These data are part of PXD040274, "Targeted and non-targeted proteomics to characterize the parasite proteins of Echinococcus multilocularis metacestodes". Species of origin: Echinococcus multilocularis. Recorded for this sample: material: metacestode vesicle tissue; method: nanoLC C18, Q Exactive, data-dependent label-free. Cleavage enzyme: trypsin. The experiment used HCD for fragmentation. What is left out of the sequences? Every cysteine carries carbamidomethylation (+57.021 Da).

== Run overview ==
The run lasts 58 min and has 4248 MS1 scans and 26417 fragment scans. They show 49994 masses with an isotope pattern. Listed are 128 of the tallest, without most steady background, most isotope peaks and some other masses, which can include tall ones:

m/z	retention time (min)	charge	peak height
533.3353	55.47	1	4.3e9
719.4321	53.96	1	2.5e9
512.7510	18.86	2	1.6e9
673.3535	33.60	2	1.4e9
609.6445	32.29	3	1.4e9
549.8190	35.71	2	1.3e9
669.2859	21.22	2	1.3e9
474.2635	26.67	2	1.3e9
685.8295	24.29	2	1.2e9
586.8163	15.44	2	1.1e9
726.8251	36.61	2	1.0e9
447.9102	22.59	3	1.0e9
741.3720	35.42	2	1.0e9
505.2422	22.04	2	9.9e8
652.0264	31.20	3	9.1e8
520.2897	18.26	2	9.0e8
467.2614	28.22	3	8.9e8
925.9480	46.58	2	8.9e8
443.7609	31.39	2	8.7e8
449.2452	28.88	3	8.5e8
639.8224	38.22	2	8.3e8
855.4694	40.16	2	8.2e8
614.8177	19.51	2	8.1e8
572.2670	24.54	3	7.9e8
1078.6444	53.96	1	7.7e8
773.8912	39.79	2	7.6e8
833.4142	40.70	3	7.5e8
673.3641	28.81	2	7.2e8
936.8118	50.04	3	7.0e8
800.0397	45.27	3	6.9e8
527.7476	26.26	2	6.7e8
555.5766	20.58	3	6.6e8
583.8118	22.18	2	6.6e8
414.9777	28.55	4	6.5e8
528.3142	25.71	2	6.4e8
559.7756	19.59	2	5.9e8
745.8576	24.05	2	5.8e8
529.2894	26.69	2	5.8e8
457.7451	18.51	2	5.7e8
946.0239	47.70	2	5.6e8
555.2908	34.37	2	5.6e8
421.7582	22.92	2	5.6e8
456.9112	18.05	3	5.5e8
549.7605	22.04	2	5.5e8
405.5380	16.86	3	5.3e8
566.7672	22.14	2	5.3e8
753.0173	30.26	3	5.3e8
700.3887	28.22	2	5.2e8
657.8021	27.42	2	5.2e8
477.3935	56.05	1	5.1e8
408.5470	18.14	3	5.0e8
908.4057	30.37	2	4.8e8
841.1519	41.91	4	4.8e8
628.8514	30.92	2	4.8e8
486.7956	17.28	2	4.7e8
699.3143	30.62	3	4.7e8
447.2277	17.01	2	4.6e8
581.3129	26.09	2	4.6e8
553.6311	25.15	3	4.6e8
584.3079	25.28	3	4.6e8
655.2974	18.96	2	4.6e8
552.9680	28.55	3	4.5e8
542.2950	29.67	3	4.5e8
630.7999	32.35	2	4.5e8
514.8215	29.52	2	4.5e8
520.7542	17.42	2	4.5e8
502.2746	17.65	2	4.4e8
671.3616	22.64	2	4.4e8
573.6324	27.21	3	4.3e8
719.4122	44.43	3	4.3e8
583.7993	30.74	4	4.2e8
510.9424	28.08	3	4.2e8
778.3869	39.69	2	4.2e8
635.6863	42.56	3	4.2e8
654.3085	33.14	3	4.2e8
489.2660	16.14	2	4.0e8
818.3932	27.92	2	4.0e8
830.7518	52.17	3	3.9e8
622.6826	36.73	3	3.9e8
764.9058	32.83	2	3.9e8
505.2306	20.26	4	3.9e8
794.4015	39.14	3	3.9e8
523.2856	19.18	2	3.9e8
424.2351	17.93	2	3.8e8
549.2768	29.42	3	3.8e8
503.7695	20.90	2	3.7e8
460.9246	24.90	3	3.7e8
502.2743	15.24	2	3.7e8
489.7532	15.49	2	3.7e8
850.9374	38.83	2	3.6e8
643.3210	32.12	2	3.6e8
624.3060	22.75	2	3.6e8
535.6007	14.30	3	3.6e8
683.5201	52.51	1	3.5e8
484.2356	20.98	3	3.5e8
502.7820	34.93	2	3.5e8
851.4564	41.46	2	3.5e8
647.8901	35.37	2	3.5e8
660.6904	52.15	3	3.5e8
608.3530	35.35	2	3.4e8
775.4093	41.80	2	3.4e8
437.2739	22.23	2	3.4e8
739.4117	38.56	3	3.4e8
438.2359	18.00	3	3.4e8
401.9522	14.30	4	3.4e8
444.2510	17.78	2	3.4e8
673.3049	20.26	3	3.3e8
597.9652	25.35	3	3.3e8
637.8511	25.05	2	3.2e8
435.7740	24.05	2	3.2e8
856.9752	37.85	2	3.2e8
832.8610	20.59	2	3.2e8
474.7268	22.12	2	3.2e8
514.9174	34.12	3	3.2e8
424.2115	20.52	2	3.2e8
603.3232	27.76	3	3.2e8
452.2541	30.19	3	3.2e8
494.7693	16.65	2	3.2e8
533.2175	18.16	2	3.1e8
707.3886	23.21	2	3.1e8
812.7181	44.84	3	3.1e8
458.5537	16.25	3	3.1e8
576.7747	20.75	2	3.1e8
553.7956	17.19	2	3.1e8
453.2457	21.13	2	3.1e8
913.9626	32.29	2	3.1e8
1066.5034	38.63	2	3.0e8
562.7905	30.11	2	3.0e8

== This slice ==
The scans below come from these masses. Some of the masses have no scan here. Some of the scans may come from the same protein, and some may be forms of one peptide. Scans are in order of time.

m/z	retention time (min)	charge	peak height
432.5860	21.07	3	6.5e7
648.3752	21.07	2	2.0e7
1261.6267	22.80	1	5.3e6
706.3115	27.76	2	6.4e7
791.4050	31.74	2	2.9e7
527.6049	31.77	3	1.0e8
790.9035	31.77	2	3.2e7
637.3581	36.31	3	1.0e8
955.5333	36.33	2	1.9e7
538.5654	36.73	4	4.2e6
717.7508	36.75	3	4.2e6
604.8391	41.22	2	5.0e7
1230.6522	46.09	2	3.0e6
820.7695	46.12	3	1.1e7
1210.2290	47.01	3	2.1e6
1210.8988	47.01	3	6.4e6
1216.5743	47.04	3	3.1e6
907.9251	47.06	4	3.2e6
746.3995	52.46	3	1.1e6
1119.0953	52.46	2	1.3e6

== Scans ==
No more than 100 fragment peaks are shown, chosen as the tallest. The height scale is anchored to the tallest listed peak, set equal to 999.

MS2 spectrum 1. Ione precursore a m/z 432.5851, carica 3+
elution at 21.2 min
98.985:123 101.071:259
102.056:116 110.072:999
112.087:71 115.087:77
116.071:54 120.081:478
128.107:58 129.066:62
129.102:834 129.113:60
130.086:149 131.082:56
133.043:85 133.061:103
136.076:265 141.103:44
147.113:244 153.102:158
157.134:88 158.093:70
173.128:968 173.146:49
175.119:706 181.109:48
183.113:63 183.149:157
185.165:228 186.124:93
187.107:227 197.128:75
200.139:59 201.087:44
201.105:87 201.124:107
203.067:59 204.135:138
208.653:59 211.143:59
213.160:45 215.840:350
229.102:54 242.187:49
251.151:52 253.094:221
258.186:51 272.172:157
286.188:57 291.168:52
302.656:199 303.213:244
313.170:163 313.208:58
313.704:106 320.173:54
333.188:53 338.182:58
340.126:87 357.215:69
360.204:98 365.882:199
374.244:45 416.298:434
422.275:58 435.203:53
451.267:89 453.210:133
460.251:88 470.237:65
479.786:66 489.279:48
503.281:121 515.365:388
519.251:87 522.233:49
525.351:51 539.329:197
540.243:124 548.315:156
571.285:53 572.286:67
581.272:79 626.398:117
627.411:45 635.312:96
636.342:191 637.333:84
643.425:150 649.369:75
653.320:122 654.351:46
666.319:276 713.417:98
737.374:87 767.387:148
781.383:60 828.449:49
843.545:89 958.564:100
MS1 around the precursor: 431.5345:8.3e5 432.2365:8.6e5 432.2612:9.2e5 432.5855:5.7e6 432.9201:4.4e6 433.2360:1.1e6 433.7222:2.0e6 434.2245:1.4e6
Possible sequences:
- SLHDSLQVIKR (0.99)
Protein: T-complex protein 1 subunit alpha (EmuJ_000826700, A0A068YEM2)
Fragment assignments: y1+ +R = 175.119; y2+ +K = 303.213; y3+ +I = 416.298; y3++ = 208.653; y4+ +V = 515.365; y4++ = 258.186; y5+ +Q = 643.425; y7+ +SL = 843.545; y7++ = 422.275; y8+ +D = 958.564; y8++ = 479.786; y9++ +H = 548.315; y9+++ = 365.882; b2+ +SL = 201.124; b3+ +H = 338.182; b4+ +D = 453.210; b5+ +S = 540.243; b6+ +L = 653.320; b7+ +Q = 781.383; y1-NH3+ = 158.093; y2-NH3+ = 286.188; y3-NH3++ = 200.139; y5-NH3+ = 626.398; y5-NH3++ = 313.704; b2-H2O+ = 183.113; b3-H2O+ = 320.173; b4-H2O+ = 435.203; b5-H2O+ = 522.233; b6-H2O+ = 635.312; a2+ = 173.128; internal VI-CO = 185.165; internal DS = 203.067; internal VI = 213.160; internal IK = 242.187; internal LH = 251.151; internal HD = 253.094; internal HDS = 340.126; Q immonium = 101.071; H immonium = 110.072; R-NH3 immonium = 112.087; R immonium = 129.113

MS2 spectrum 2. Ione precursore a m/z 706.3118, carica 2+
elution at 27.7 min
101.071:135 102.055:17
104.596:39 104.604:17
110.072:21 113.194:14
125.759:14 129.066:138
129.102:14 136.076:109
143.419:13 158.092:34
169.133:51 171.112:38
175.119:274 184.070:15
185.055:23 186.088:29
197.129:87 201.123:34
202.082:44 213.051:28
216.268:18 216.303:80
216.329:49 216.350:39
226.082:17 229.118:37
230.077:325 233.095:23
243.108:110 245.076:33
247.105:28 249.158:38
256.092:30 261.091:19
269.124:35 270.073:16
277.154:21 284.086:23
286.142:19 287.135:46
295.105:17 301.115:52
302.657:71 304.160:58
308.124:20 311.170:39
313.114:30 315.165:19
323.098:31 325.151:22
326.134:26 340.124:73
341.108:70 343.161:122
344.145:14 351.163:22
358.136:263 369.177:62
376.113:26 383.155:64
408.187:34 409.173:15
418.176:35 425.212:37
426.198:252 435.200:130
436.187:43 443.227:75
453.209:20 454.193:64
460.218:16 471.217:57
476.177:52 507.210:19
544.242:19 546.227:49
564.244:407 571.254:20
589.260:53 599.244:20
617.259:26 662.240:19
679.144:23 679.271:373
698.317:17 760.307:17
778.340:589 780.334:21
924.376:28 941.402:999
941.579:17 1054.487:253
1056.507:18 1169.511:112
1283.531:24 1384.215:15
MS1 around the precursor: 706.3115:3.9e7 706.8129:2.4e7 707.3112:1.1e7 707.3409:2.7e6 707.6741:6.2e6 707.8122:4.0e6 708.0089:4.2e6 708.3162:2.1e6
Possible sequences:
- GANDLYVDEMER (0.99)
Protein: T-complex protein 1 subunit alpha (EmuJ_000826700, A0A068YEM2)
Fragment assignments: y1+ +R = 175.119; y2+ +E = 304.160; y3+ +M = 435.200; y4+ +E = 564.244; y5+ +D = 679.271; y6+ +V = 778.340; y7+ +Y = 941.402; y8+ +L = 1054.487; y9+ +D = 1169.511; b2+ +GA = 129.066; b3+ +N = 243.108; b4+ +D = 358.136; b5+ +L = 471.217; y1-NH3+ = 158.092; y2-NH3+ = 287.135; y3-NH3+ = 418.176; y5-NH3+ = 662.240; y7-NH3+ = 924.376; b3-NH3+ = 226.082; b4-H2O+ = 340.124; b4-NH3+ = 341.108; b5-H2O+ = 453.209; b5-NH3+ = 454.193; b6-NH3+ = 617.259; a2+ = 101.071; a5+ = 443.227; internal AN = 186.088; internal DL-CO = 201.123; internal ND-CO = 202.082; internal DL = 229.118; internal ND = 230.077; internal EM-CO = 233.095; internal DE = 245.076; internal LY-CO = 249.158; internal EM = 261.091; internal LY = 277.154; internal AND = 301.115; internal VDE-H2O = 326.134; internal NDL = 343.161; internal VDE = 344.145; internal YVDE = 507.210; E immonium = 102.055; Y immonium = 136.076

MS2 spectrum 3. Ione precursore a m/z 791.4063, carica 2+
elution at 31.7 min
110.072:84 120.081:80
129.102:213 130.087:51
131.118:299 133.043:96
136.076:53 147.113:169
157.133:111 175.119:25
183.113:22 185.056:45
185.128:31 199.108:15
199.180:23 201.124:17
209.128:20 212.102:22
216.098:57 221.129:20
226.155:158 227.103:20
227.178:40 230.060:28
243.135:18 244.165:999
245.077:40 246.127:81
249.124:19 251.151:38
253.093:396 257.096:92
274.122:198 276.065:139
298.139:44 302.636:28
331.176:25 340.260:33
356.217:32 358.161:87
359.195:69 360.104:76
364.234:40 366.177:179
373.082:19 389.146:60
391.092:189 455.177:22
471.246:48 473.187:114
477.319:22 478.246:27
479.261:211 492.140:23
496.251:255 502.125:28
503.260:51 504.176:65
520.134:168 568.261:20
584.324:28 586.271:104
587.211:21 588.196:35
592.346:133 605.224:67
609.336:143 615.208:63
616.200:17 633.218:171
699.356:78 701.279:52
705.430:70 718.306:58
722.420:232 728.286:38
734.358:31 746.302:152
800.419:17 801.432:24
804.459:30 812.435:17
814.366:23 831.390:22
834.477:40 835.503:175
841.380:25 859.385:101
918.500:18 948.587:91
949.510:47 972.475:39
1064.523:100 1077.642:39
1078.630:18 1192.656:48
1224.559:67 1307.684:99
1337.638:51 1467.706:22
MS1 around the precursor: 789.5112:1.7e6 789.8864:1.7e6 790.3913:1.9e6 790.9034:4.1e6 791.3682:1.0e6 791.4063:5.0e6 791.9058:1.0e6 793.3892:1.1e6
Possible sequences:
- ICDDELILIHDPK with an M+1 precursor (0.99)
Protein: T-complex protein 1 subunit alpha (EmuJ_000826700, A0A068YEM2)
Fragment assignments: y1+ +K = 147.113; y2+ +P = 244.165; y3+ +D = 359.195; y4+ +H = 496.251; y5+ +I = 609.336; y6+ +L = 722.420; y7+ +I = 835.503; y8+ +L = 948.587; y10+ +DE = 1192.656; y11+ +D = 1307.684; y12+ +C = 1467.706; y12++ = 734.358; b2+ +IC = 274.122; b3+ +D = 389.146; b4+ +D = 504.176; b5+ +E = 633.218; b6+ +L = 746.302; b7+ +I = 859.385; b8+ +L = 972.475; b11+ +IHD = 1337.638; y1-H2O+ = 129.102; y1-NH3+ = 130.087; y2-H2O+ = 226.155; y4-H2O+ = 478.246; b5-H2O+ = 615.208; b6-H2O+ = 728.286; b7-H2O+ = 841.380; a2+ = 246.127; a5+ = 605.224; a6+ = 718.306; a7+ = 831.390; internal EL = 243.135; internal DE = 245.077; internal IH = 251.151; internal HD = 253.093; internal CD = 276.065; internal LIL = 340.260; internal ELI = 356.217; internal DEL = 358.161; internal DDE = 360.104; internal LIH = 364.234; internal IHD = 366.177; internal CDD = 391.092; internal DELI = 471.246; internal DDEL = 473.187; internal ILIH = 477.319; internal LIHD = 479.261; internal CDDE = 520.134; H immonium = 110.072; C(cam) immonium = 133.043

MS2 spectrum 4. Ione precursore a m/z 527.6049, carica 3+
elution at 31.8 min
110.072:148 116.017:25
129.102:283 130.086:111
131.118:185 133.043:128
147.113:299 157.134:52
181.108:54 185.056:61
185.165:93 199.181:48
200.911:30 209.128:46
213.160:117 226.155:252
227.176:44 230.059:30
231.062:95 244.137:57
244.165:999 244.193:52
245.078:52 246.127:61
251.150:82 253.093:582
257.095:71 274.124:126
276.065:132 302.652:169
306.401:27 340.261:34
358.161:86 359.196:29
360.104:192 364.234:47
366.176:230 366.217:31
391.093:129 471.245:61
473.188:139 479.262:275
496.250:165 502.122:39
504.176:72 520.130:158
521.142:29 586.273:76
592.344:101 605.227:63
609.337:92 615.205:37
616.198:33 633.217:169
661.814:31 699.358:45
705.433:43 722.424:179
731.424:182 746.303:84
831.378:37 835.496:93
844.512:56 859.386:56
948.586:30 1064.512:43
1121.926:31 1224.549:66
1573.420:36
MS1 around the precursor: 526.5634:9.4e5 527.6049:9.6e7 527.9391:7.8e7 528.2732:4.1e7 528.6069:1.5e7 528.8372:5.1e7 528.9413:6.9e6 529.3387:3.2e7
Possible sequences:
- ICDDELILIHDPK (0.99)
Protein: T-complex protein 1 subunit alpha (EmuJ_000826700, A0A068YEM2)
Fragment assignments: y1+ +K = 147.113; y2+ +P = 244.165; y3+ +D = 359.196; y4+ +H = 496.250; y5+ +I = 609.337; y6+ +L = 722.424; y7+ +I = 835.496; y8+ +L = 948.586; b2+ +IC = 274.124; b4+ +DD = 504.176; b5+ +E = 633.217; b6+ +L = 746.303; b7+ +I = 859.386; y1-H2O+ = 129.102; y1-NH3+ = 130.086; y2-H2O+ = 226.155; b5-H2O+ = 615.205; a2+ = 246.127; a5+ = 605.227; internal LIL = 340.261; internal DEL = 358.161; internal DDE = 360.104; internal LIH = 364.234; internal IHD = 366.176; internal CDD = 391.093; internal DELI = 471.245; internal DDEL = 473.188; internal LIHD = 479.262; H immonium = 110.072; C(cam) immonium = 133.043

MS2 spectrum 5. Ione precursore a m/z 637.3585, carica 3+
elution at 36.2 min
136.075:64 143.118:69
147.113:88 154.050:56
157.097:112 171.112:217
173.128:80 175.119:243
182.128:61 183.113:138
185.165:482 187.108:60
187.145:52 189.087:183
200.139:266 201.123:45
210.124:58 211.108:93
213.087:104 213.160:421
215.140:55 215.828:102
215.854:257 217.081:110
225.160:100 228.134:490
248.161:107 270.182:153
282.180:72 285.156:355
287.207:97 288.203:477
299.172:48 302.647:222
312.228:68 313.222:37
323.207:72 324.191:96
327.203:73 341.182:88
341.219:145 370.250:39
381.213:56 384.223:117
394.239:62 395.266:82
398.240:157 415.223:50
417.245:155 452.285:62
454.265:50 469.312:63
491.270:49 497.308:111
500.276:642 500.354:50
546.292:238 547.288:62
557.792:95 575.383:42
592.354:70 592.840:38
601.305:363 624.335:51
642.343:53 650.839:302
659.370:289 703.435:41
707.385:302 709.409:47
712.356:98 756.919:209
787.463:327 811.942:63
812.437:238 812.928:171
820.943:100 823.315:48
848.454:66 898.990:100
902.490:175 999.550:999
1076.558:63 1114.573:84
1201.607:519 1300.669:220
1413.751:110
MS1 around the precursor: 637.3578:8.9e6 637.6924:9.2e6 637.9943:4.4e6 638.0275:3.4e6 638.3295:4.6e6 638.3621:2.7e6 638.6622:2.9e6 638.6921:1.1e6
Possible sequences:
- LGVQVLVSDPDKLEEIR (0.99)
Protein: T-complex protein 1 subunit alpha (EmuJ_000826700, A0A068YEM2)
Fragment assignments: y1+ +R = 175.119; y2+ +I = 288.203; y3+ +E = 417.245; y4+ +E = 546.292; y5+ +L = 659.370; y6+ +K = 787.463; y6++ = 394.239; y7+ +D = 902.490; y8+ +P = 999.550; y8++ = 500.276; y9+ +D = 1114.573; y9++ = 557.792; y10+ +S = 1201.607; y10++ = 601.305; y11+ +V = 1300.669; y11++ = 650.839; y12+ +L = 1413.751; y12++ = 707.385; y13++ +V = 756.919; y14++ +Q = 820.943; y16++ +GV = 898.990; b2+ +LG = 171.112; b3+ +V = 270.182; b4+ +Q = 398.240; b5+ +V = 497.308; b15++ = 811.942; y5-NH3+ = 642.343; y8-H2O++ = 491.270; y14-NH3++ = 812.437; b4-NH3+ = 381.213; a2+ = 143.118; a5+ = 469.312; internal GV = 157.097; internal VL-CO = 185.165; internal VS = 187.108; internal VQ-CO = 200.139; internal DP = 213.087; internal VL = 213.160; internal VQ = 228.134; internal GVQ = 285.156; internal VLV = 312.228; internal VQV = 327.203; internal PDK = 341.182; internal QVL = 341.219; internal GVQV = 384.223; internal PDKL = 454.265

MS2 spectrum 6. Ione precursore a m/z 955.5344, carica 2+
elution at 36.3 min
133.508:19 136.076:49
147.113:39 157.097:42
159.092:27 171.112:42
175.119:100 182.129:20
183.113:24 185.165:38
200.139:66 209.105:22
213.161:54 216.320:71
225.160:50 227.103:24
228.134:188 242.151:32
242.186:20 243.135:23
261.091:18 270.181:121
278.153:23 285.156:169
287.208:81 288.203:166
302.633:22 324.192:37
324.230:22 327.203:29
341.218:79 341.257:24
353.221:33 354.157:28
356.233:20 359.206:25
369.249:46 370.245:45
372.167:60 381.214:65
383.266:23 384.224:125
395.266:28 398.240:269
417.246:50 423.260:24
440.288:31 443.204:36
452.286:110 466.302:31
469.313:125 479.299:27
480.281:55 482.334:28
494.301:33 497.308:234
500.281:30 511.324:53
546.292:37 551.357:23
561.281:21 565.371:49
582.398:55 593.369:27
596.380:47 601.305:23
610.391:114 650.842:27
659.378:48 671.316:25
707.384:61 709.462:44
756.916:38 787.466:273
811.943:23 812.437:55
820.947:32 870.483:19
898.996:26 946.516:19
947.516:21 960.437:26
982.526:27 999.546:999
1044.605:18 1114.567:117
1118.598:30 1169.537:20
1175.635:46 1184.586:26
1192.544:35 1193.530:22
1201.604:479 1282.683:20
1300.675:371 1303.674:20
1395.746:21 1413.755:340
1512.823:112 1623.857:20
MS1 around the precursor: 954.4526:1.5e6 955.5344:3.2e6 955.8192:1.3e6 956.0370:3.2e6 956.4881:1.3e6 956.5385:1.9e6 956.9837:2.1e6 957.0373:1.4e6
Same neutral mass as scan 5, at another charge and at about the same time. Shared peaks include that scan's y10++, y11+, y11++, y12+, y12++, y13++, y14++ and y16++.
Possible sequences:
- LGVQVLVSDPDKLEEIR (0.99)
Protein: T-complex protein 1 subunit alpha (EmuJ_000826700, A0A068YEM2)
Fragment assignments: y1+ +R = 175.119; y2+ +I = 288.203; y3+ +E = 417.246; y4+ +E = 546.292; y5+ +L = 659.378; y6+ +K = 787.466; y8+ +PD = 999.546; y8++ = 500.281; y9+ +D = 1114.567; y10+ +S = 1201.604; y10++ = 601.305; y11+ +V = 1300.675; y11++ = 650.842; y12+ +L = 1413.755; y12++ = 707.384; y13+ +V = 1512.823; y13++ = 756.916; y14++ +Q = 820.947; y15++ +V = 870.483; y16++ +G = 898.996; b2+ +LG = 171.112; b3+ +V = 270.181; b4+ +Q = 398.240; b5+ +V = 497.308; b6+ +L = 610.391; b7+ +V = 709.462; b15++ = 811.943; y8-NH3+ = 982.526; y10-NH3+ = 1184.586; y12-H2O+ = 1395.746; y14-NH3+ = 1623.857; y14-NH3++ = 812.437; b4-NH3+ = 381.214; b5-H2O+ = 479.299; b5-NH3+ = 480.281; b6-NH3+ = 593.369; a3+ = 242.186; a4+ = 370.245; a5+ = 469.313; a6+ = 582.398; precursor-H2O++ = 946.516; internal GV = 157.097; internal VL-CO = 185.165; internal VQ-CO = 200.139; internal VL = 213.161; internal VQ = 228.134; internal LE = 243.135; internal GVQ = 285.156; internal VQV = 327.203; internal QVL = 341.218; internal GVQV = 384.224; internal VQVL = 440.288

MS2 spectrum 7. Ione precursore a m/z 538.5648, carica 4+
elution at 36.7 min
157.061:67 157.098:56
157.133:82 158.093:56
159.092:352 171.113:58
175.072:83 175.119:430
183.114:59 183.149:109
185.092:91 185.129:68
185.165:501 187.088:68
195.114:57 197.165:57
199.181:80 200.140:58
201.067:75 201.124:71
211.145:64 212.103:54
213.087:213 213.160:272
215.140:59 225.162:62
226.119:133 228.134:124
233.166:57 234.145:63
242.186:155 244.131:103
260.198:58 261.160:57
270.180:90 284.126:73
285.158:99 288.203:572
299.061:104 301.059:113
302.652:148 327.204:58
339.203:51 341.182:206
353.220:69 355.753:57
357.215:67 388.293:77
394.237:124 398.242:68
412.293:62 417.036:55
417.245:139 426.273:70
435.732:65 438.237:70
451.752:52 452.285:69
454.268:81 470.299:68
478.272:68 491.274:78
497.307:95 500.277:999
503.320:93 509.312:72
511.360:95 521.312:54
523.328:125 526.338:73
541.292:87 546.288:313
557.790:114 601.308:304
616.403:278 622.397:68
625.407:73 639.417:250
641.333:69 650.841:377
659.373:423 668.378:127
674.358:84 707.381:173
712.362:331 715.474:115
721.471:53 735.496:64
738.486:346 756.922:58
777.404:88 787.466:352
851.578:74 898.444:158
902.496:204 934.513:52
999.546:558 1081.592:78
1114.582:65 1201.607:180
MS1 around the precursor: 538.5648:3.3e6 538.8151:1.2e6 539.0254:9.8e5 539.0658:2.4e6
Relative to scan 6, the neutral mass is about 241.18 Da heavier. Shared peaks include scan 6's y8+, y8++, y9+, y10+, y10++, y11++, y12++ and y13++. Shifted by that mass: scan 6's b2+ to 412.293 (b4+ here), b3+ to 511.360 (b5+ here), b4+ to 639.417 (b6+ here), b5+ to 738.486 (b7+ here), b6+ to 851.578 (b8+ here).
Possible sequences:
- LKLGVQVLVSDPDKLEEIR (0.99)
Protein: T-complex protein 1 subunit alpha (EmuJ_000826700, A0A068YEM2)
Fragment assignments: y1+ +R = 175.119; y2+ +I = 288.203; y3+ +E = 417.245; y4+ +E = 546.288; y5+ +L = 659.373; y6+ +K = 787.466; y6++ = 394.237; y7+ +D = 902.496; y7++ = 451.752; y8+ +P = 999.546; y8++ = 500.277; y9+ +D = 1114.582; y9++ = 557.790; y10+ +S = 1201.607; y10++ = 601.308; y11++ +V = 650.841; y12++ +L = 707.381; y13++ +V = 756.922; y17++++ = 478.272; b2+ +LK = 242.186; b4+ +LG = 412.293; b5+ +V = 511.360; b6+ +Q = 639.417; b7+ +V = 738.486; b8+ +L = 851.578; y1-NH3+ = 158.093; y8-H2O++ = 491.274; b2-NH3+ = 225.162; b6-NH3+ = 622.397; internal GV = 157.098; internal LG = 171.113; internal DP-CO = 185.092; internal VL-CO = 185.165; internal VQ-CO = 200.140; internal DP = 213.087; internal VL = 213.160; internal VQ = 228.134; internal DK = 244.131; internal LGV = 270.180; internal GVQ = 285.158; internal VQV = 327.204; internal PDK = 341.182; internal DKL = 357.215; internal LGVQ = 398.242; internal PDKL = 454.268

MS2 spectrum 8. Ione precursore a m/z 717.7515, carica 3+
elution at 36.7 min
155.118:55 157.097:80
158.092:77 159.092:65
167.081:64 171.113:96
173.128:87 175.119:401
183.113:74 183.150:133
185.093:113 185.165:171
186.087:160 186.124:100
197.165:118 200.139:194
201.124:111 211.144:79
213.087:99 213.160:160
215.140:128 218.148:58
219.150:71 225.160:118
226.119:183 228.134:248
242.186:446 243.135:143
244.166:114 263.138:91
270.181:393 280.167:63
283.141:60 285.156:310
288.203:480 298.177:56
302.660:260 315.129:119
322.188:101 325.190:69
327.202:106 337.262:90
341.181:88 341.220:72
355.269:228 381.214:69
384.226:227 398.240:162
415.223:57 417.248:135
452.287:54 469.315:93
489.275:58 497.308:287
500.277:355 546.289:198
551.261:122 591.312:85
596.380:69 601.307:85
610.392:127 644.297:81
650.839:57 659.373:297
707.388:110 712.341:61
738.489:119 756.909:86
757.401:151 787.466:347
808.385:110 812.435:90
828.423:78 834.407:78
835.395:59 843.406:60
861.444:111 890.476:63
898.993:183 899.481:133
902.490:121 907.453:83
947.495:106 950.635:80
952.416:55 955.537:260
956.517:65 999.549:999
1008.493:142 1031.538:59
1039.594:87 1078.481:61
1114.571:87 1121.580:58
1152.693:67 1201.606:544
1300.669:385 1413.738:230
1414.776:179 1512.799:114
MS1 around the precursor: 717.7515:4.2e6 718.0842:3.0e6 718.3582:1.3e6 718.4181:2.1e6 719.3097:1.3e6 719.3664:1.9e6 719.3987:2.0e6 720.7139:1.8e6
The same neutral mass as scan 7, at another charge and at about the same time. Recurring here: that scan's y8+, y8++, y9+, y10+, y10++, y11++, y12++ and y13++.
Possible sequences:
- LKLGVQVLVSDPDKLEEIR (0.99)
Protein: T-complex protein 1 subunit alpha (EmuJ_000826700, A0A068YEM2)
Fragment assignments: y1+ +R = 175.119; y2+ +I = 288.203; y3+ +E = 417.248; y4+ +E = 546.289; y5+ +L = 659.373; y6+ +K = 787.466; y7+ +D = 902.490; y8+ +P = 999.549; y8++ = 500.277; y9+ +D = 1114.571; y10+ +S = 1201.606; y10++ = 601.307; y11+ +V = 1300.669; y11++ = 650.839; y12+ +L = 1413.738; y12++ = 707.388; y13++ +V = 756.909; y16++ +GVQ = 898.993; y17++ +L = 955.537; b2+ +LK = 242.186; b3+ +L = 355.269; b7+ = 738.489; b9+ +LV = 950.635; b11+ +SD = 1152.693; y1-NH3+ = 158.092; y14-NH3++ = 812.435; y16-NH3++ = 890.476; b2-NH3+ = 225.160; b3-H2O+ = 337.262; internal GV = 157.097; internal LG = 171.113; internal DP-CO = 185.093; internal VL-CO = 185.165; internal VQ-CO = 200.139; internal DP = 213.087; internal VL = 213.160; internal LE-CO = 215.140; internal VQ = 228.134; internal LE = 243.135; internal LGV = 270.181; internal GVQ = 285.156; internal VQV = 327.202; internal PDK = 341.181; internal QVL = 341.220; internal GVQV = 384.226; internal LGVQ = 398.240
Another precursor seems to contribute: NAEITVIEEDFR, 2+, precursor 718.36. Ions: b2+ = 186.087; b3+ = 315.129; y2+ = 322.188; y6+ = 808.385; y7+ = 907.453; y8+ = 1008.493; y9+ = 1121.580

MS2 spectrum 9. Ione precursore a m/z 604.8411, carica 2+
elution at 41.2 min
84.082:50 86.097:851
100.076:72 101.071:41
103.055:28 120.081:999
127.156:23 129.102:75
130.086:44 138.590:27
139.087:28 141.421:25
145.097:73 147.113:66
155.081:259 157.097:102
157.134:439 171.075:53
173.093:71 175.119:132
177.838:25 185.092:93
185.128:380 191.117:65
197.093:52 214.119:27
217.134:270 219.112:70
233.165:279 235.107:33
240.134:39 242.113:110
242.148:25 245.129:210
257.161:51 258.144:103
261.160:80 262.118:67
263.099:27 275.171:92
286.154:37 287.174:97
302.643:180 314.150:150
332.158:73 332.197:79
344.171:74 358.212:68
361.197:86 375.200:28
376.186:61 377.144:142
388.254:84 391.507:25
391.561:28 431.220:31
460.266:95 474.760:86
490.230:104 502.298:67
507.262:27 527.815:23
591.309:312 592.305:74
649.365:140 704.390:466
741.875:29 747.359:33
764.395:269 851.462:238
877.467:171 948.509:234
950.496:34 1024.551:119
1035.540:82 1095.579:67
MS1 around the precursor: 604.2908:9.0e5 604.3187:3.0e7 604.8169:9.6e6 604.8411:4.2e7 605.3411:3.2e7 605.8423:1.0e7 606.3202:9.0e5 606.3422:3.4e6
Possible sequences:
- IAFLDFNLQK (0.90)
Protein: T-complex protein 1 subunit alpha (EmuJ_000826700, A0A068YEM2)
Fragment assignments: y1+ +K = 147.113; y2+ +Q = 275.171; y3+ +L = 388.254; y4+ +N = 502.298; y5+ +F = 649.365; y6+ +D = 764.395; y7+ +L = 877.467; y8+ +F = 1024.551; y9+ +A = 1095.579; b2+ +IA = 185.128; b3+ +F = 332.197; y1-H2O+ = 129.102; y1-NH3+ = 130.086; y2-H2O+ = 257.161; y2-NH3+ = 258.144; y6-NH3+ = 747.359; a2+ = 157.134; internal AF-CO = 191.117; internal AF = 219.112; internal FL-CO = 233.165; internal LQ = 242.148; internal FL = 261.160; internal FN = 262.118; internal FNL = 375.200; internal FLD = 376.186; internal DFN = 377.144; internal LDFN = 490.230; K-NH3 immonium = 84.082; L/I immonium = 86.097; Q immonium = 101.071; F immonium = 120.081
Another precursor seems to contribute: ATSPFLMVWR, 2+, precursor 604.32. Ions: b2+ = 173.093; y1+ = 175.119; y2+ = 361.197; y3+ = 460.266; y4+ = 591.309; y5+ = 704.390; y6+ = 851.462; y7+ = 948.509; y8+ = 1035.540

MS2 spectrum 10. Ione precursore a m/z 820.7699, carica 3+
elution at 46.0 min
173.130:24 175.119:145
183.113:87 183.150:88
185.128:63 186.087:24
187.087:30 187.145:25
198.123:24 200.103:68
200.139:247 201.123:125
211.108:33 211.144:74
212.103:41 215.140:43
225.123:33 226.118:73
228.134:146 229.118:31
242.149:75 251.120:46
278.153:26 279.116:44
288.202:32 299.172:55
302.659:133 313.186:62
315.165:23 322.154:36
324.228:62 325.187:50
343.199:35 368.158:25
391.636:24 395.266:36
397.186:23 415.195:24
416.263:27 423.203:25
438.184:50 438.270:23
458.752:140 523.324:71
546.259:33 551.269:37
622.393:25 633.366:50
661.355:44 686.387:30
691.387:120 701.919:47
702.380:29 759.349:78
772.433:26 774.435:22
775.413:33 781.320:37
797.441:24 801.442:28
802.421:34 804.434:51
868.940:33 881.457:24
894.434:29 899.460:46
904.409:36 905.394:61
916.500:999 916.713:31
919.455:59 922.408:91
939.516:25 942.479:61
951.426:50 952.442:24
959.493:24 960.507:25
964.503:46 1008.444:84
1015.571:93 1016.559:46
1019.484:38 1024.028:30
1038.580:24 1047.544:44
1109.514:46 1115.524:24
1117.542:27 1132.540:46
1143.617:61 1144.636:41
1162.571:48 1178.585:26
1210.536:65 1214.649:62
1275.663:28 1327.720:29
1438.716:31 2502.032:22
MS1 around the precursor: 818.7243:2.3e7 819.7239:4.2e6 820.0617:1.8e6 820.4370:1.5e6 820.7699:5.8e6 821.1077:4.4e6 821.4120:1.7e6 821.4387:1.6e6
Possible sequences:
- IQTILGAGANVVLTTGGIDDLCMK (0.90)
Protein: T-complex protein 1 subunit alpha (EmuJ_000826700, A0A068YEM2)
Fragment assignments: y2+ +MK = 278.153; y3+ +C = 438.184; y4+ +L = 551.269; y6+ +DD = 781.320; y8+ +GI = 951.426; y9+ +G = 1008.444; y10+ +T = 1109.514; y11+ +T = 1210.536; b2+ +IQ = 242.149; b3+ +T = 343.199; b10+ = 939.516; b11+ +V = 1038.580; b2-NH3+ = 225.123; b3-H2O+ = 325.187; b4-H2O+ = 438.270
Another precursor seems to contribute: NLSSEEVYPILAQVPQFQQLR, 3+, precursor 820.44. Ions: y1+ = 175.119; b2+ = 228.134; y2+ = 288.202; b3+ = 315.165; y3+ = 416.263; y5+ = 691.387; b7+ = 759.349; y7+ = 916.500; b8+ = 922.408; y8+ = 1015.571; y9+ = 1143.617

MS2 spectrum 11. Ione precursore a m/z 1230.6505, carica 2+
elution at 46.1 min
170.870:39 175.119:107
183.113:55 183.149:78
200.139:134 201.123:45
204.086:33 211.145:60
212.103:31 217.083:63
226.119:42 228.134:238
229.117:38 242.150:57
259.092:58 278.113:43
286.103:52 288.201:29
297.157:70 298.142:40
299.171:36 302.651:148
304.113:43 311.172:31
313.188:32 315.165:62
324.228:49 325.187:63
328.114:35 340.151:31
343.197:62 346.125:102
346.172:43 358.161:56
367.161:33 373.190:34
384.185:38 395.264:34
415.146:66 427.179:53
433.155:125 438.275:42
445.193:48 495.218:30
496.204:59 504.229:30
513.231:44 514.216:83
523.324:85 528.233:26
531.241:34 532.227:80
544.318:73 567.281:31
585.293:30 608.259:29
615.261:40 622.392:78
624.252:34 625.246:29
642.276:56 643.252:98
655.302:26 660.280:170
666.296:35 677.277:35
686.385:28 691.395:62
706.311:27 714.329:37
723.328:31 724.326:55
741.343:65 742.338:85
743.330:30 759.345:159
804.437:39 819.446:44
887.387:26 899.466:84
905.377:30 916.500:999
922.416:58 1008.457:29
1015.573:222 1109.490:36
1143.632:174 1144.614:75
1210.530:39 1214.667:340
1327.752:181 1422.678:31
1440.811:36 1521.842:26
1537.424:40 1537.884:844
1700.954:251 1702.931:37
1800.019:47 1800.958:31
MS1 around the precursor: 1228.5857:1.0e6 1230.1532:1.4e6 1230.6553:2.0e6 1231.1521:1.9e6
Possible sequences:
- NLSSEEVYPILAQVPQFQQLR with an M+1 precursor (0.90)
Protein: UV excision repair protein RAD23 (EmuJ_000444000, A0A068XXQ2)
Fragment assignments: y1+ +R = 175.119; y2+ +L = 288.201; y4+ +QQ = 544.318; y5+ +F = 691.395; y6+ +Q = 819.446; y7+ +P = 916.500; y8+ +V = 1015.573; y9+ +Q = 1143.632; y10+ +A = 1214.667; y11+ +L = 1327.752; y12+ +I = 1440.811; y13+ +P = 1537.884; y14+ +Y = 1700.954; y15+ +V = 1800.019; b2+ +NL = 228.134; b3+ +S = 315.165; b5+ +SE = 531.241; b6+ +E = 660.280; b7+ +V = 759.345; b8+ +Y = 922.416; y7-NH3+ = 899.466; b3-H2O+ = 297.157; b3-NH3+ = 298.142; b4-H2O+ = 384.185; b5-H2O+ = 513.231; b5-NH3+ = 514.216; b6-H2O+ = 642.276; b6-NH3+ = 643.252; b7-H2O+ = 741.343; b7-NH3+ = 742.338; b8-NH3+ = 905.377; a2+ = 200.139; internal LS-H2O = 183.113; internal PI-CO = 183.149; internal LS = 201.123; internal PI = 211.145; internal SE = 217.083; internal PQ = 226.119; internal EV = 229.117; internal QL = 242.150; internal EE = 259.092; internal SSE-H2O = 286.103; internal AQV = 299.171; internal SSE = 304.113; internal LAQ = 313.188; internal PIL = 324.228; internal QVP = 325.187; internal SEE-H2O = 328.114; internal EEV-H2O = 340.151; internal SEE = 346.125; internal EEV = 358.161; internal PQF = 373.190; internal PILA = 395.264; internal SSEE = 433.155; internal SEEV = 445.193; internal PILAQ = 523.324; internal PILAQV = 622.392

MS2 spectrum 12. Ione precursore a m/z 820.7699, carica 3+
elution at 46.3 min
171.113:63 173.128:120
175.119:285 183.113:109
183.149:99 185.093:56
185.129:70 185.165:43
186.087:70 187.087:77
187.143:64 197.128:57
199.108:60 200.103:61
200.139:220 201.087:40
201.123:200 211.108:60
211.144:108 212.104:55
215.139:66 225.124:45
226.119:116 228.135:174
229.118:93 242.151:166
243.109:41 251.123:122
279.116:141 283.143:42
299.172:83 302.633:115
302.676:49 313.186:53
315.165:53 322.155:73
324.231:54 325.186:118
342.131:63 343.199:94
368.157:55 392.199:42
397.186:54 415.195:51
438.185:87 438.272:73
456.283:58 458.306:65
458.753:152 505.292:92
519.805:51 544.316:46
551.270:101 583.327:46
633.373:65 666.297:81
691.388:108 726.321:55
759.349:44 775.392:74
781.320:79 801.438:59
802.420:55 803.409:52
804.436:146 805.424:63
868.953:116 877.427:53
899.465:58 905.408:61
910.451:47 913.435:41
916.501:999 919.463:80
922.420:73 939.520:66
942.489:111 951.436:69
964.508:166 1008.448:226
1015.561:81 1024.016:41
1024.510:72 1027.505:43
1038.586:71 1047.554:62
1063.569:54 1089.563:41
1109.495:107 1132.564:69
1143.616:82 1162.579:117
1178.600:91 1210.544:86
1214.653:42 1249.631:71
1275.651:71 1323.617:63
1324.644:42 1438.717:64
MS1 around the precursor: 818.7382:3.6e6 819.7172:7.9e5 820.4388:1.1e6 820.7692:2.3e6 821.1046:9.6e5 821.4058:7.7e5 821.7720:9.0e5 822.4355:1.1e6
Same precursor as scan 10 and at about the same time. Recurring here: scan 10's b11+, y3+, y4+, y6+, y8+, y9+, y10+ and y11+.
Possible sequences:
- IQTILGAGANVVLTTGGIDDLCMK (0.99)
Protein: T-complex protein 1 subunit alpha (EmuJ_000826700, A0A068YEM2)
Fragment assignments: y3+ +CMK = 438.185; y4+ +L = 551.270; y5+ +D = 666.297; y6+ +D = 781.320; y8+ +GI = 951.436; y9+ +G = 1008.448; y10+ +T = 1109.495; y11+ +T = 1210.544; y12+ +L = 1323.617; b2+ +IQ = 242.151; b3+ +T = 343.199; b4+ +I = 456.283; b10+ = 939.520; b11+ +V = 1038.586; b2-NH3+ = 225.124; b3-H2O+ = 325.186; b4-H2O+ = 438.272

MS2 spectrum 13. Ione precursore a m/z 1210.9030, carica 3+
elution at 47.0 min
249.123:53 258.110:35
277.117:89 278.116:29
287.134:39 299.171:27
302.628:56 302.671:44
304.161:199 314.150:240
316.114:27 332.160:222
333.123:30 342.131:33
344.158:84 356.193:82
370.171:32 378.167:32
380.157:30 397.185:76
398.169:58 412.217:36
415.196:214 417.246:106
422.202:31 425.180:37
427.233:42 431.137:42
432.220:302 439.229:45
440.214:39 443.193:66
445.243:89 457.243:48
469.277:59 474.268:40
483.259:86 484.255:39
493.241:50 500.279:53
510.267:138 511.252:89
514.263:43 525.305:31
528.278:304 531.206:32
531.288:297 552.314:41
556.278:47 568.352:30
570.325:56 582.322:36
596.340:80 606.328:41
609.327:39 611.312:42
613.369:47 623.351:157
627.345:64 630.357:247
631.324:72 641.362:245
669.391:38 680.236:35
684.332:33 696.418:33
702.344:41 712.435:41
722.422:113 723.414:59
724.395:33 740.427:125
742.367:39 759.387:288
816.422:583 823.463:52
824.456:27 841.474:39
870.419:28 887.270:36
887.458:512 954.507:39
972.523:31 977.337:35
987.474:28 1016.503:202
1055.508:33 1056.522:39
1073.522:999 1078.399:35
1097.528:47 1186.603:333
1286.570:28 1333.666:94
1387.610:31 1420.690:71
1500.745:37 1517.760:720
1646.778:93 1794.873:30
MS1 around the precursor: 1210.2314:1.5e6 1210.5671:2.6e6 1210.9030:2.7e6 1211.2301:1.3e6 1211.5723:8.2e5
Possible sequences:
- ATGGQLIVTMSNMDGEETFEPSFLGEAGEVVQER with an M+2 precursor (0.95)
Protein: T-complex protein 1 subunit alpha (EmuJ_000826700, A0A068YEM2)
Fragment assignments: y2+ +ER = 304.161; y3+ +Q = 432.220; y4+ +V = 531.288; y5+ +V = 630.357; y7+ +GE = 816.422; y8+ +A = 887.458; y9+ +E = 1016.503; y10+ +G = 1073.522; y11+ +L = 1186.603; y12+ +F = 1333.666; y14+ +PS = 1517.760; b4+ = 287.134; b5+ +Q = 415.196; b6+ +L = 528.278; b7+ +I = 641.362; b8+ +V = 740.427; b9+ +T = 841.474; b10+ +M = 972.523; y4-NH3+ = 514.263; y6-NH3+ = 742.367; y10-H2O+ = 1055.508; y13-NH3++ = 702.344; y14-NH3+ = 1500.745; b5-H2O+ = 397.185; b5-NH3+ = 398.169; b6-H2O+ = 510.267; b6-NH3+ = 511.252; b7-H2O+ = 623.351; b8-H2O+ = 722.422; b9-H2O+ = 823.463; b9-NH3+ = 824.456; b10-H2O+ = 954.507; a6+ = 500.279; a7+ = 613.369; a8+ = 712.435; internal TF = 249.123; internal QE = 258.110; internal FE = 277.117; internal GQL = 299.171; internal PSF-H2O = 314.150; internal GEE = 316.114; internal PSF = 332.160; internal MSN = 333.123; internal TGGQ = 344.158; internal GGQL = 356.193; internal ETF = 378.167; internal PSFL = 445.243

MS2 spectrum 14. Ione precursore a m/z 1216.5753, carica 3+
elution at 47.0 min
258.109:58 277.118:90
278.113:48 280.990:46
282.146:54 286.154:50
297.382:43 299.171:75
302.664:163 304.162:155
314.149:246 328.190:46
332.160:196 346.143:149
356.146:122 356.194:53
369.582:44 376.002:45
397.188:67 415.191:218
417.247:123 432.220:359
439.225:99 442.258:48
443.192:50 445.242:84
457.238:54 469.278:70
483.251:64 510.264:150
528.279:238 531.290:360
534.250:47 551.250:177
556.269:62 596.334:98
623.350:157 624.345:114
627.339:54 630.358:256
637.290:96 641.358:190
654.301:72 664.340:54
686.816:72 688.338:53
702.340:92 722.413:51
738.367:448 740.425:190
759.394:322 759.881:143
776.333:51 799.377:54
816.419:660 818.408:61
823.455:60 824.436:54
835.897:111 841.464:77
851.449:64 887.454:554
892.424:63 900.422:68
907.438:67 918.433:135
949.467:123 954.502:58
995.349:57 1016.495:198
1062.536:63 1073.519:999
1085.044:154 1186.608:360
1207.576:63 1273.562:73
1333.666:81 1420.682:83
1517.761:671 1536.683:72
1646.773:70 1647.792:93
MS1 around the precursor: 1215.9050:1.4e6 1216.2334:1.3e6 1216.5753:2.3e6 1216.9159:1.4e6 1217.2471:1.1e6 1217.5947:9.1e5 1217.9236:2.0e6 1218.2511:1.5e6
Possible sequences:
- ATGGQLIVTMSNM[Oxidation]DGEETFEPSFLGEAGEVVQER with an M+3 precursor (0.80)
- ATGGQLIVTM[Oxidation]SNMDGEETFEPSFLGEAGEVVQER with an M+3 precursor (0.10)
Protein: T-complex protein 1 subunit alpha (EmuJ_000826700, A0A068YEM2)
Fragment assignments for the first candidate: y2+ +ER = 304.162; y3+ +Q = 432.220; y4+ +V = 531.290; y5+ +V = 630.358; y6+ +E = 759.394; y7+ +G = 816.419; y8+ +A = 887.454; y9+ +E = 1016.495; y10+ +G = 1073.519; y11+ +L = 1186.608; y12+ +F = 1333.666; y13+ +S = 1420.682; y14+ +P = 1517.761; y15+ +E = 1646.773; b5+ = 415.191; b6+ +L = 528.279; b7+ +I = 641.358; b8+ +V = 740.425; b9+ +T = 841.464; y2-H2O+ = 286.154; y13-NH3++ = 702.340; b5-H2O+ = 397.188; b6-H2O+ = 510.264; b7-H2O+ = 623.350; b7-NH3+ = 624.345; b8-H2O+ = 722.413; b9-H2O+ = 823.455; b9-NH3+ = 824.436; b10-H2O+ = 954.502; internal QE = 258.109; internal FE = 277.118; internal GQL = 299.171; internal VTM-H2O = 314.149; internal VTM = 332.160; internal GGQL = 356.194; internal PSFL = 445.242

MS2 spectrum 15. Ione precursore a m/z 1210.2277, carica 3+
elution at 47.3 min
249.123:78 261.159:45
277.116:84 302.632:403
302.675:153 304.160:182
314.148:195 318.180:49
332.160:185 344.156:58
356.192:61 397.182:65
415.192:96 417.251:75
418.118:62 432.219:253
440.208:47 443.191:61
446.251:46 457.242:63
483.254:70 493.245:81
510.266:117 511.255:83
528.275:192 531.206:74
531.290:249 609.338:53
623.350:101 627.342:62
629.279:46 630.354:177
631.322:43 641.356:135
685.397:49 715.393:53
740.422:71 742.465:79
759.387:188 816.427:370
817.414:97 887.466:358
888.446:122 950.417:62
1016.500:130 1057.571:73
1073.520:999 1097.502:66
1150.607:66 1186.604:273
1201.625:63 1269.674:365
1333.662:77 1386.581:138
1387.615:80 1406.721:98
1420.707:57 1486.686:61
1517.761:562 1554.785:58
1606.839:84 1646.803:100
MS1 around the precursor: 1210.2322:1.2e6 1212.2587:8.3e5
Possible sequences:
- ATGGQLIVTMSNMDGEETFEPSFLGEAGEVVQER (0.99)
Protein: T-complex protein 1 subunit alpha (EmuJ_000826700, A0A068YEM2)
Fragment assignments: y2+ +ER = 304.160; y3+ +Q = 432.219; y4+ +V = 531.290; y5+ +V = 630.354; y6+ +E = 759.387; y7+ +G = 816.427; y8+ +A = 887.466; y9+ +E = 1016.500; y10+ +G = 1073.520; y11+ +L = 1186.604; y12+ +F = 1333.662; y13+ +S = 1420.707; y14+ +P = 1517.761; y15+ +E = 1646.803; b5+ = 415.192; b6+ +L = 528.275; b7+ +I = 641.356; b8+ +V = 740.422; y16-H2O++ = 888.446; b5-H2O+ = 397.182; b6-H2O+ = 510.266; b6-NH3+ = 511.255; b7-H2O+ = 623.350; internal TF = 249.123; internal FL = 261.159; internal FE = 277.116; internal PSF-H2O = 314.148; internal FLG = 318.180; internal PSF = 332.160; internal TGGQ = 344.156; internal GGQL = 356.192

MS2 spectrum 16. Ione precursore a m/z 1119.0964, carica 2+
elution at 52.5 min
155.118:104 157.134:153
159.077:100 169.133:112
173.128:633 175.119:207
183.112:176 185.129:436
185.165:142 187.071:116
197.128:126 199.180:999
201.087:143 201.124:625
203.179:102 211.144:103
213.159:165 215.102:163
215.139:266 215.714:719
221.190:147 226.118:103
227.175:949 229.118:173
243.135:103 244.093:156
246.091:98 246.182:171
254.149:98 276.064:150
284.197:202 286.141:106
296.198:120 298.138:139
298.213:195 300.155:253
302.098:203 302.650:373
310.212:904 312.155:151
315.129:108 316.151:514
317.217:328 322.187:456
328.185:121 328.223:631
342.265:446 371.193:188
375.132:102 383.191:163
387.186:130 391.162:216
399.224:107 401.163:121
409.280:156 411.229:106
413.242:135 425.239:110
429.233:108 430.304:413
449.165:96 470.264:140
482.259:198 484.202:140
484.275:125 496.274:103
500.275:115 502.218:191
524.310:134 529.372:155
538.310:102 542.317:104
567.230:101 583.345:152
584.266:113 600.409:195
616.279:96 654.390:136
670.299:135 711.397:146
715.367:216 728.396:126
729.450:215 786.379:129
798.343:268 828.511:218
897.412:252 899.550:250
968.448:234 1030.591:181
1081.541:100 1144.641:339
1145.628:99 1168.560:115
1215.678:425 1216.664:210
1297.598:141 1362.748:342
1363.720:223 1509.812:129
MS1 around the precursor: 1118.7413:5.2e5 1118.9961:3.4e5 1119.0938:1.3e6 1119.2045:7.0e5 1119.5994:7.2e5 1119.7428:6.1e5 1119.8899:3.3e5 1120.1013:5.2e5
Possible sequences:
- LITVDADFFANMAVEAVLAVK (0.99)
Protein: T-complex protein 1 subunit alpha (EmuJ_000826700, A0A068YEM2)
Fragment assignments: y2+ +VK = 246.182; y3+ +A = 317.217; y4+ +L = 430.304; y5+ +V = 529.372; y6+ +A = 600.409; y7+ +E = 729.450; y8+ +V = 828.511; y9+ +A = 899.550; y10+ +M = 1030.591; y11+ +N = 1144.641; y12+ +A = 1215.678; y13+ +F = 1362.748; y14+ +F = 1509.812; b2+ +LI = 227.175; b3+ +T = 328.223; b5+ +VD = 542.317; b3-H2O+ = 310.212; b4-H2O+ = 409.280; b5-H2O+ = 524.310; a2+ = 199.180; internal AVL = 284.197; internal VDA = 286.141; internal TVD-H2O = 298.138; internal AVE = 300.155; internal DAD = 302.098; internal TVD = 316.151; internal AVEA = 371.193; internal TVDA = 387.186; internal VEAV = 399.224; internal EAVL = 413.242; internal ITVD = 429.233; internal DADF = 449.165
Another precursor seems to contribute: NKMDLIDLEDETIDAEVLESLAVTMEDFR, 3+, precursor 1118.87. Ions: y1+ = 175.119; y2+ = 322.187; y6+ = 798.343; y7+ = 897.412; y8+ = 968.448; y9+ = 1081.541; y10+ = 1168.560

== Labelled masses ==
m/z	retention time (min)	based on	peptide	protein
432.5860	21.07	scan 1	SLHDSLQVIKR	T-complex protein 1 subunit alpha (A0A068YEM2)
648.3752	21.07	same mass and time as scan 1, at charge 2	SLHDSLQVIKR	T-complex protein 1 subunit alpha (A0A068YEM2)
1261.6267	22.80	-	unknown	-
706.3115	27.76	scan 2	GANDLYVDEMER	T-complex protein 1 subunit alpha (A0A068YEM2)
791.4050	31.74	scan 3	ICDDELILIHDPK with an M+1 precursor	T-complex protein 1 subunit alpha (A0A068YEM2)
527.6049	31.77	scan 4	ICDDELILIHDPK	T-complex protein 1 subunit alpha (A0A068YEM2)
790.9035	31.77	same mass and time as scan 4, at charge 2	ICDDELILIHDPK	T-complex protein 1 subunit alpha (A0A068YEM2)
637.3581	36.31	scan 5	LGVQVLVSDPDKLEEIR	T-complex protein 1 subunit alpha (A0A068YEM2)
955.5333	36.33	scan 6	LGVQVLVSDPDKLEEIR	T-complex protein 1 subunit alpha (A0A068YEM2)
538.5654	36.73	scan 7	LKLGVQVLVSDPDKLEEIR	T-complex protein 1 subunit alpha (A0A068YEM2)
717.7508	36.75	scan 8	LKLGVQVLVSDPDKLEEIR	T-complex protein 1 subunit alpha (A0A068YEM2)
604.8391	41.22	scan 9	IAFLDFNLQK	T-complex protein 1 subunit alpha (A0A068YEM2)
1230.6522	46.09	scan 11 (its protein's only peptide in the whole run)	NLSSEEVYPILAQVPQFQQLR with an M+1 precursor	UV excision repair protein RAD23 (A0A068XXQ2) (rests on one peptide)
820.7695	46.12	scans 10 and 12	IQTILGAGANVVLTTGGIDDLCMK	T-complex protein 1 subunit alpha (A0A068YEM2)
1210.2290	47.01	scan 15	ATGGQLIVTMSNMDGEETFEPSFLGEAGEVVQER	T-complex protein 1 subunit alpha (A0A068YEM2)
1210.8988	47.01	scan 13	ATGGQLIVTMSNMDGEETFEPSFLGEAGEVVQER with an M+2 precursor	T-complex protein 1 subunit alpha (A0A068YEM2)
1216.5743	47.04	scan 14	ATGGQLIVTMSNM[Oxidation]DGEETFEPSFLGEAGEVVQER with an M+3 precursor (site uncertain)	T-complex protein 1 subunit alpha (A0A068YEM2)
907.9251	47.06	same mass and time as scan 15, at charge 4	ATGGQLIVTMSNMDGEETFEPSFLGEAGEVVQER	T-complex protein 1 subunit alpha (A0A068YEM2)
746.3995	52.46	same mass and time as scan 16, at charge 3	LITVDADFFANMAVEAVLAVK	T-complex protein 1 subunit alpha (A0A068YEM2)
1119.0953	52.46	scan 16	LITVDADFFANMAVEAVLAVK	T-complex protein 1 subunit alpha (A0A068YEM2)

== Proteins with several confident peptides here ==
- Scans 1, 2, 3, 4, 5, 6, 7, 8, 9, 10, 12, 13, 14, 15 and 16: 9 peptides of T-complex protein 1 subunit alpha (EmuJ_000826700, A0A068YEM2). These scans cover residues 164-184, 238-247, 250-268, 279-302, 326-372 and 383-405 of its 548 residues.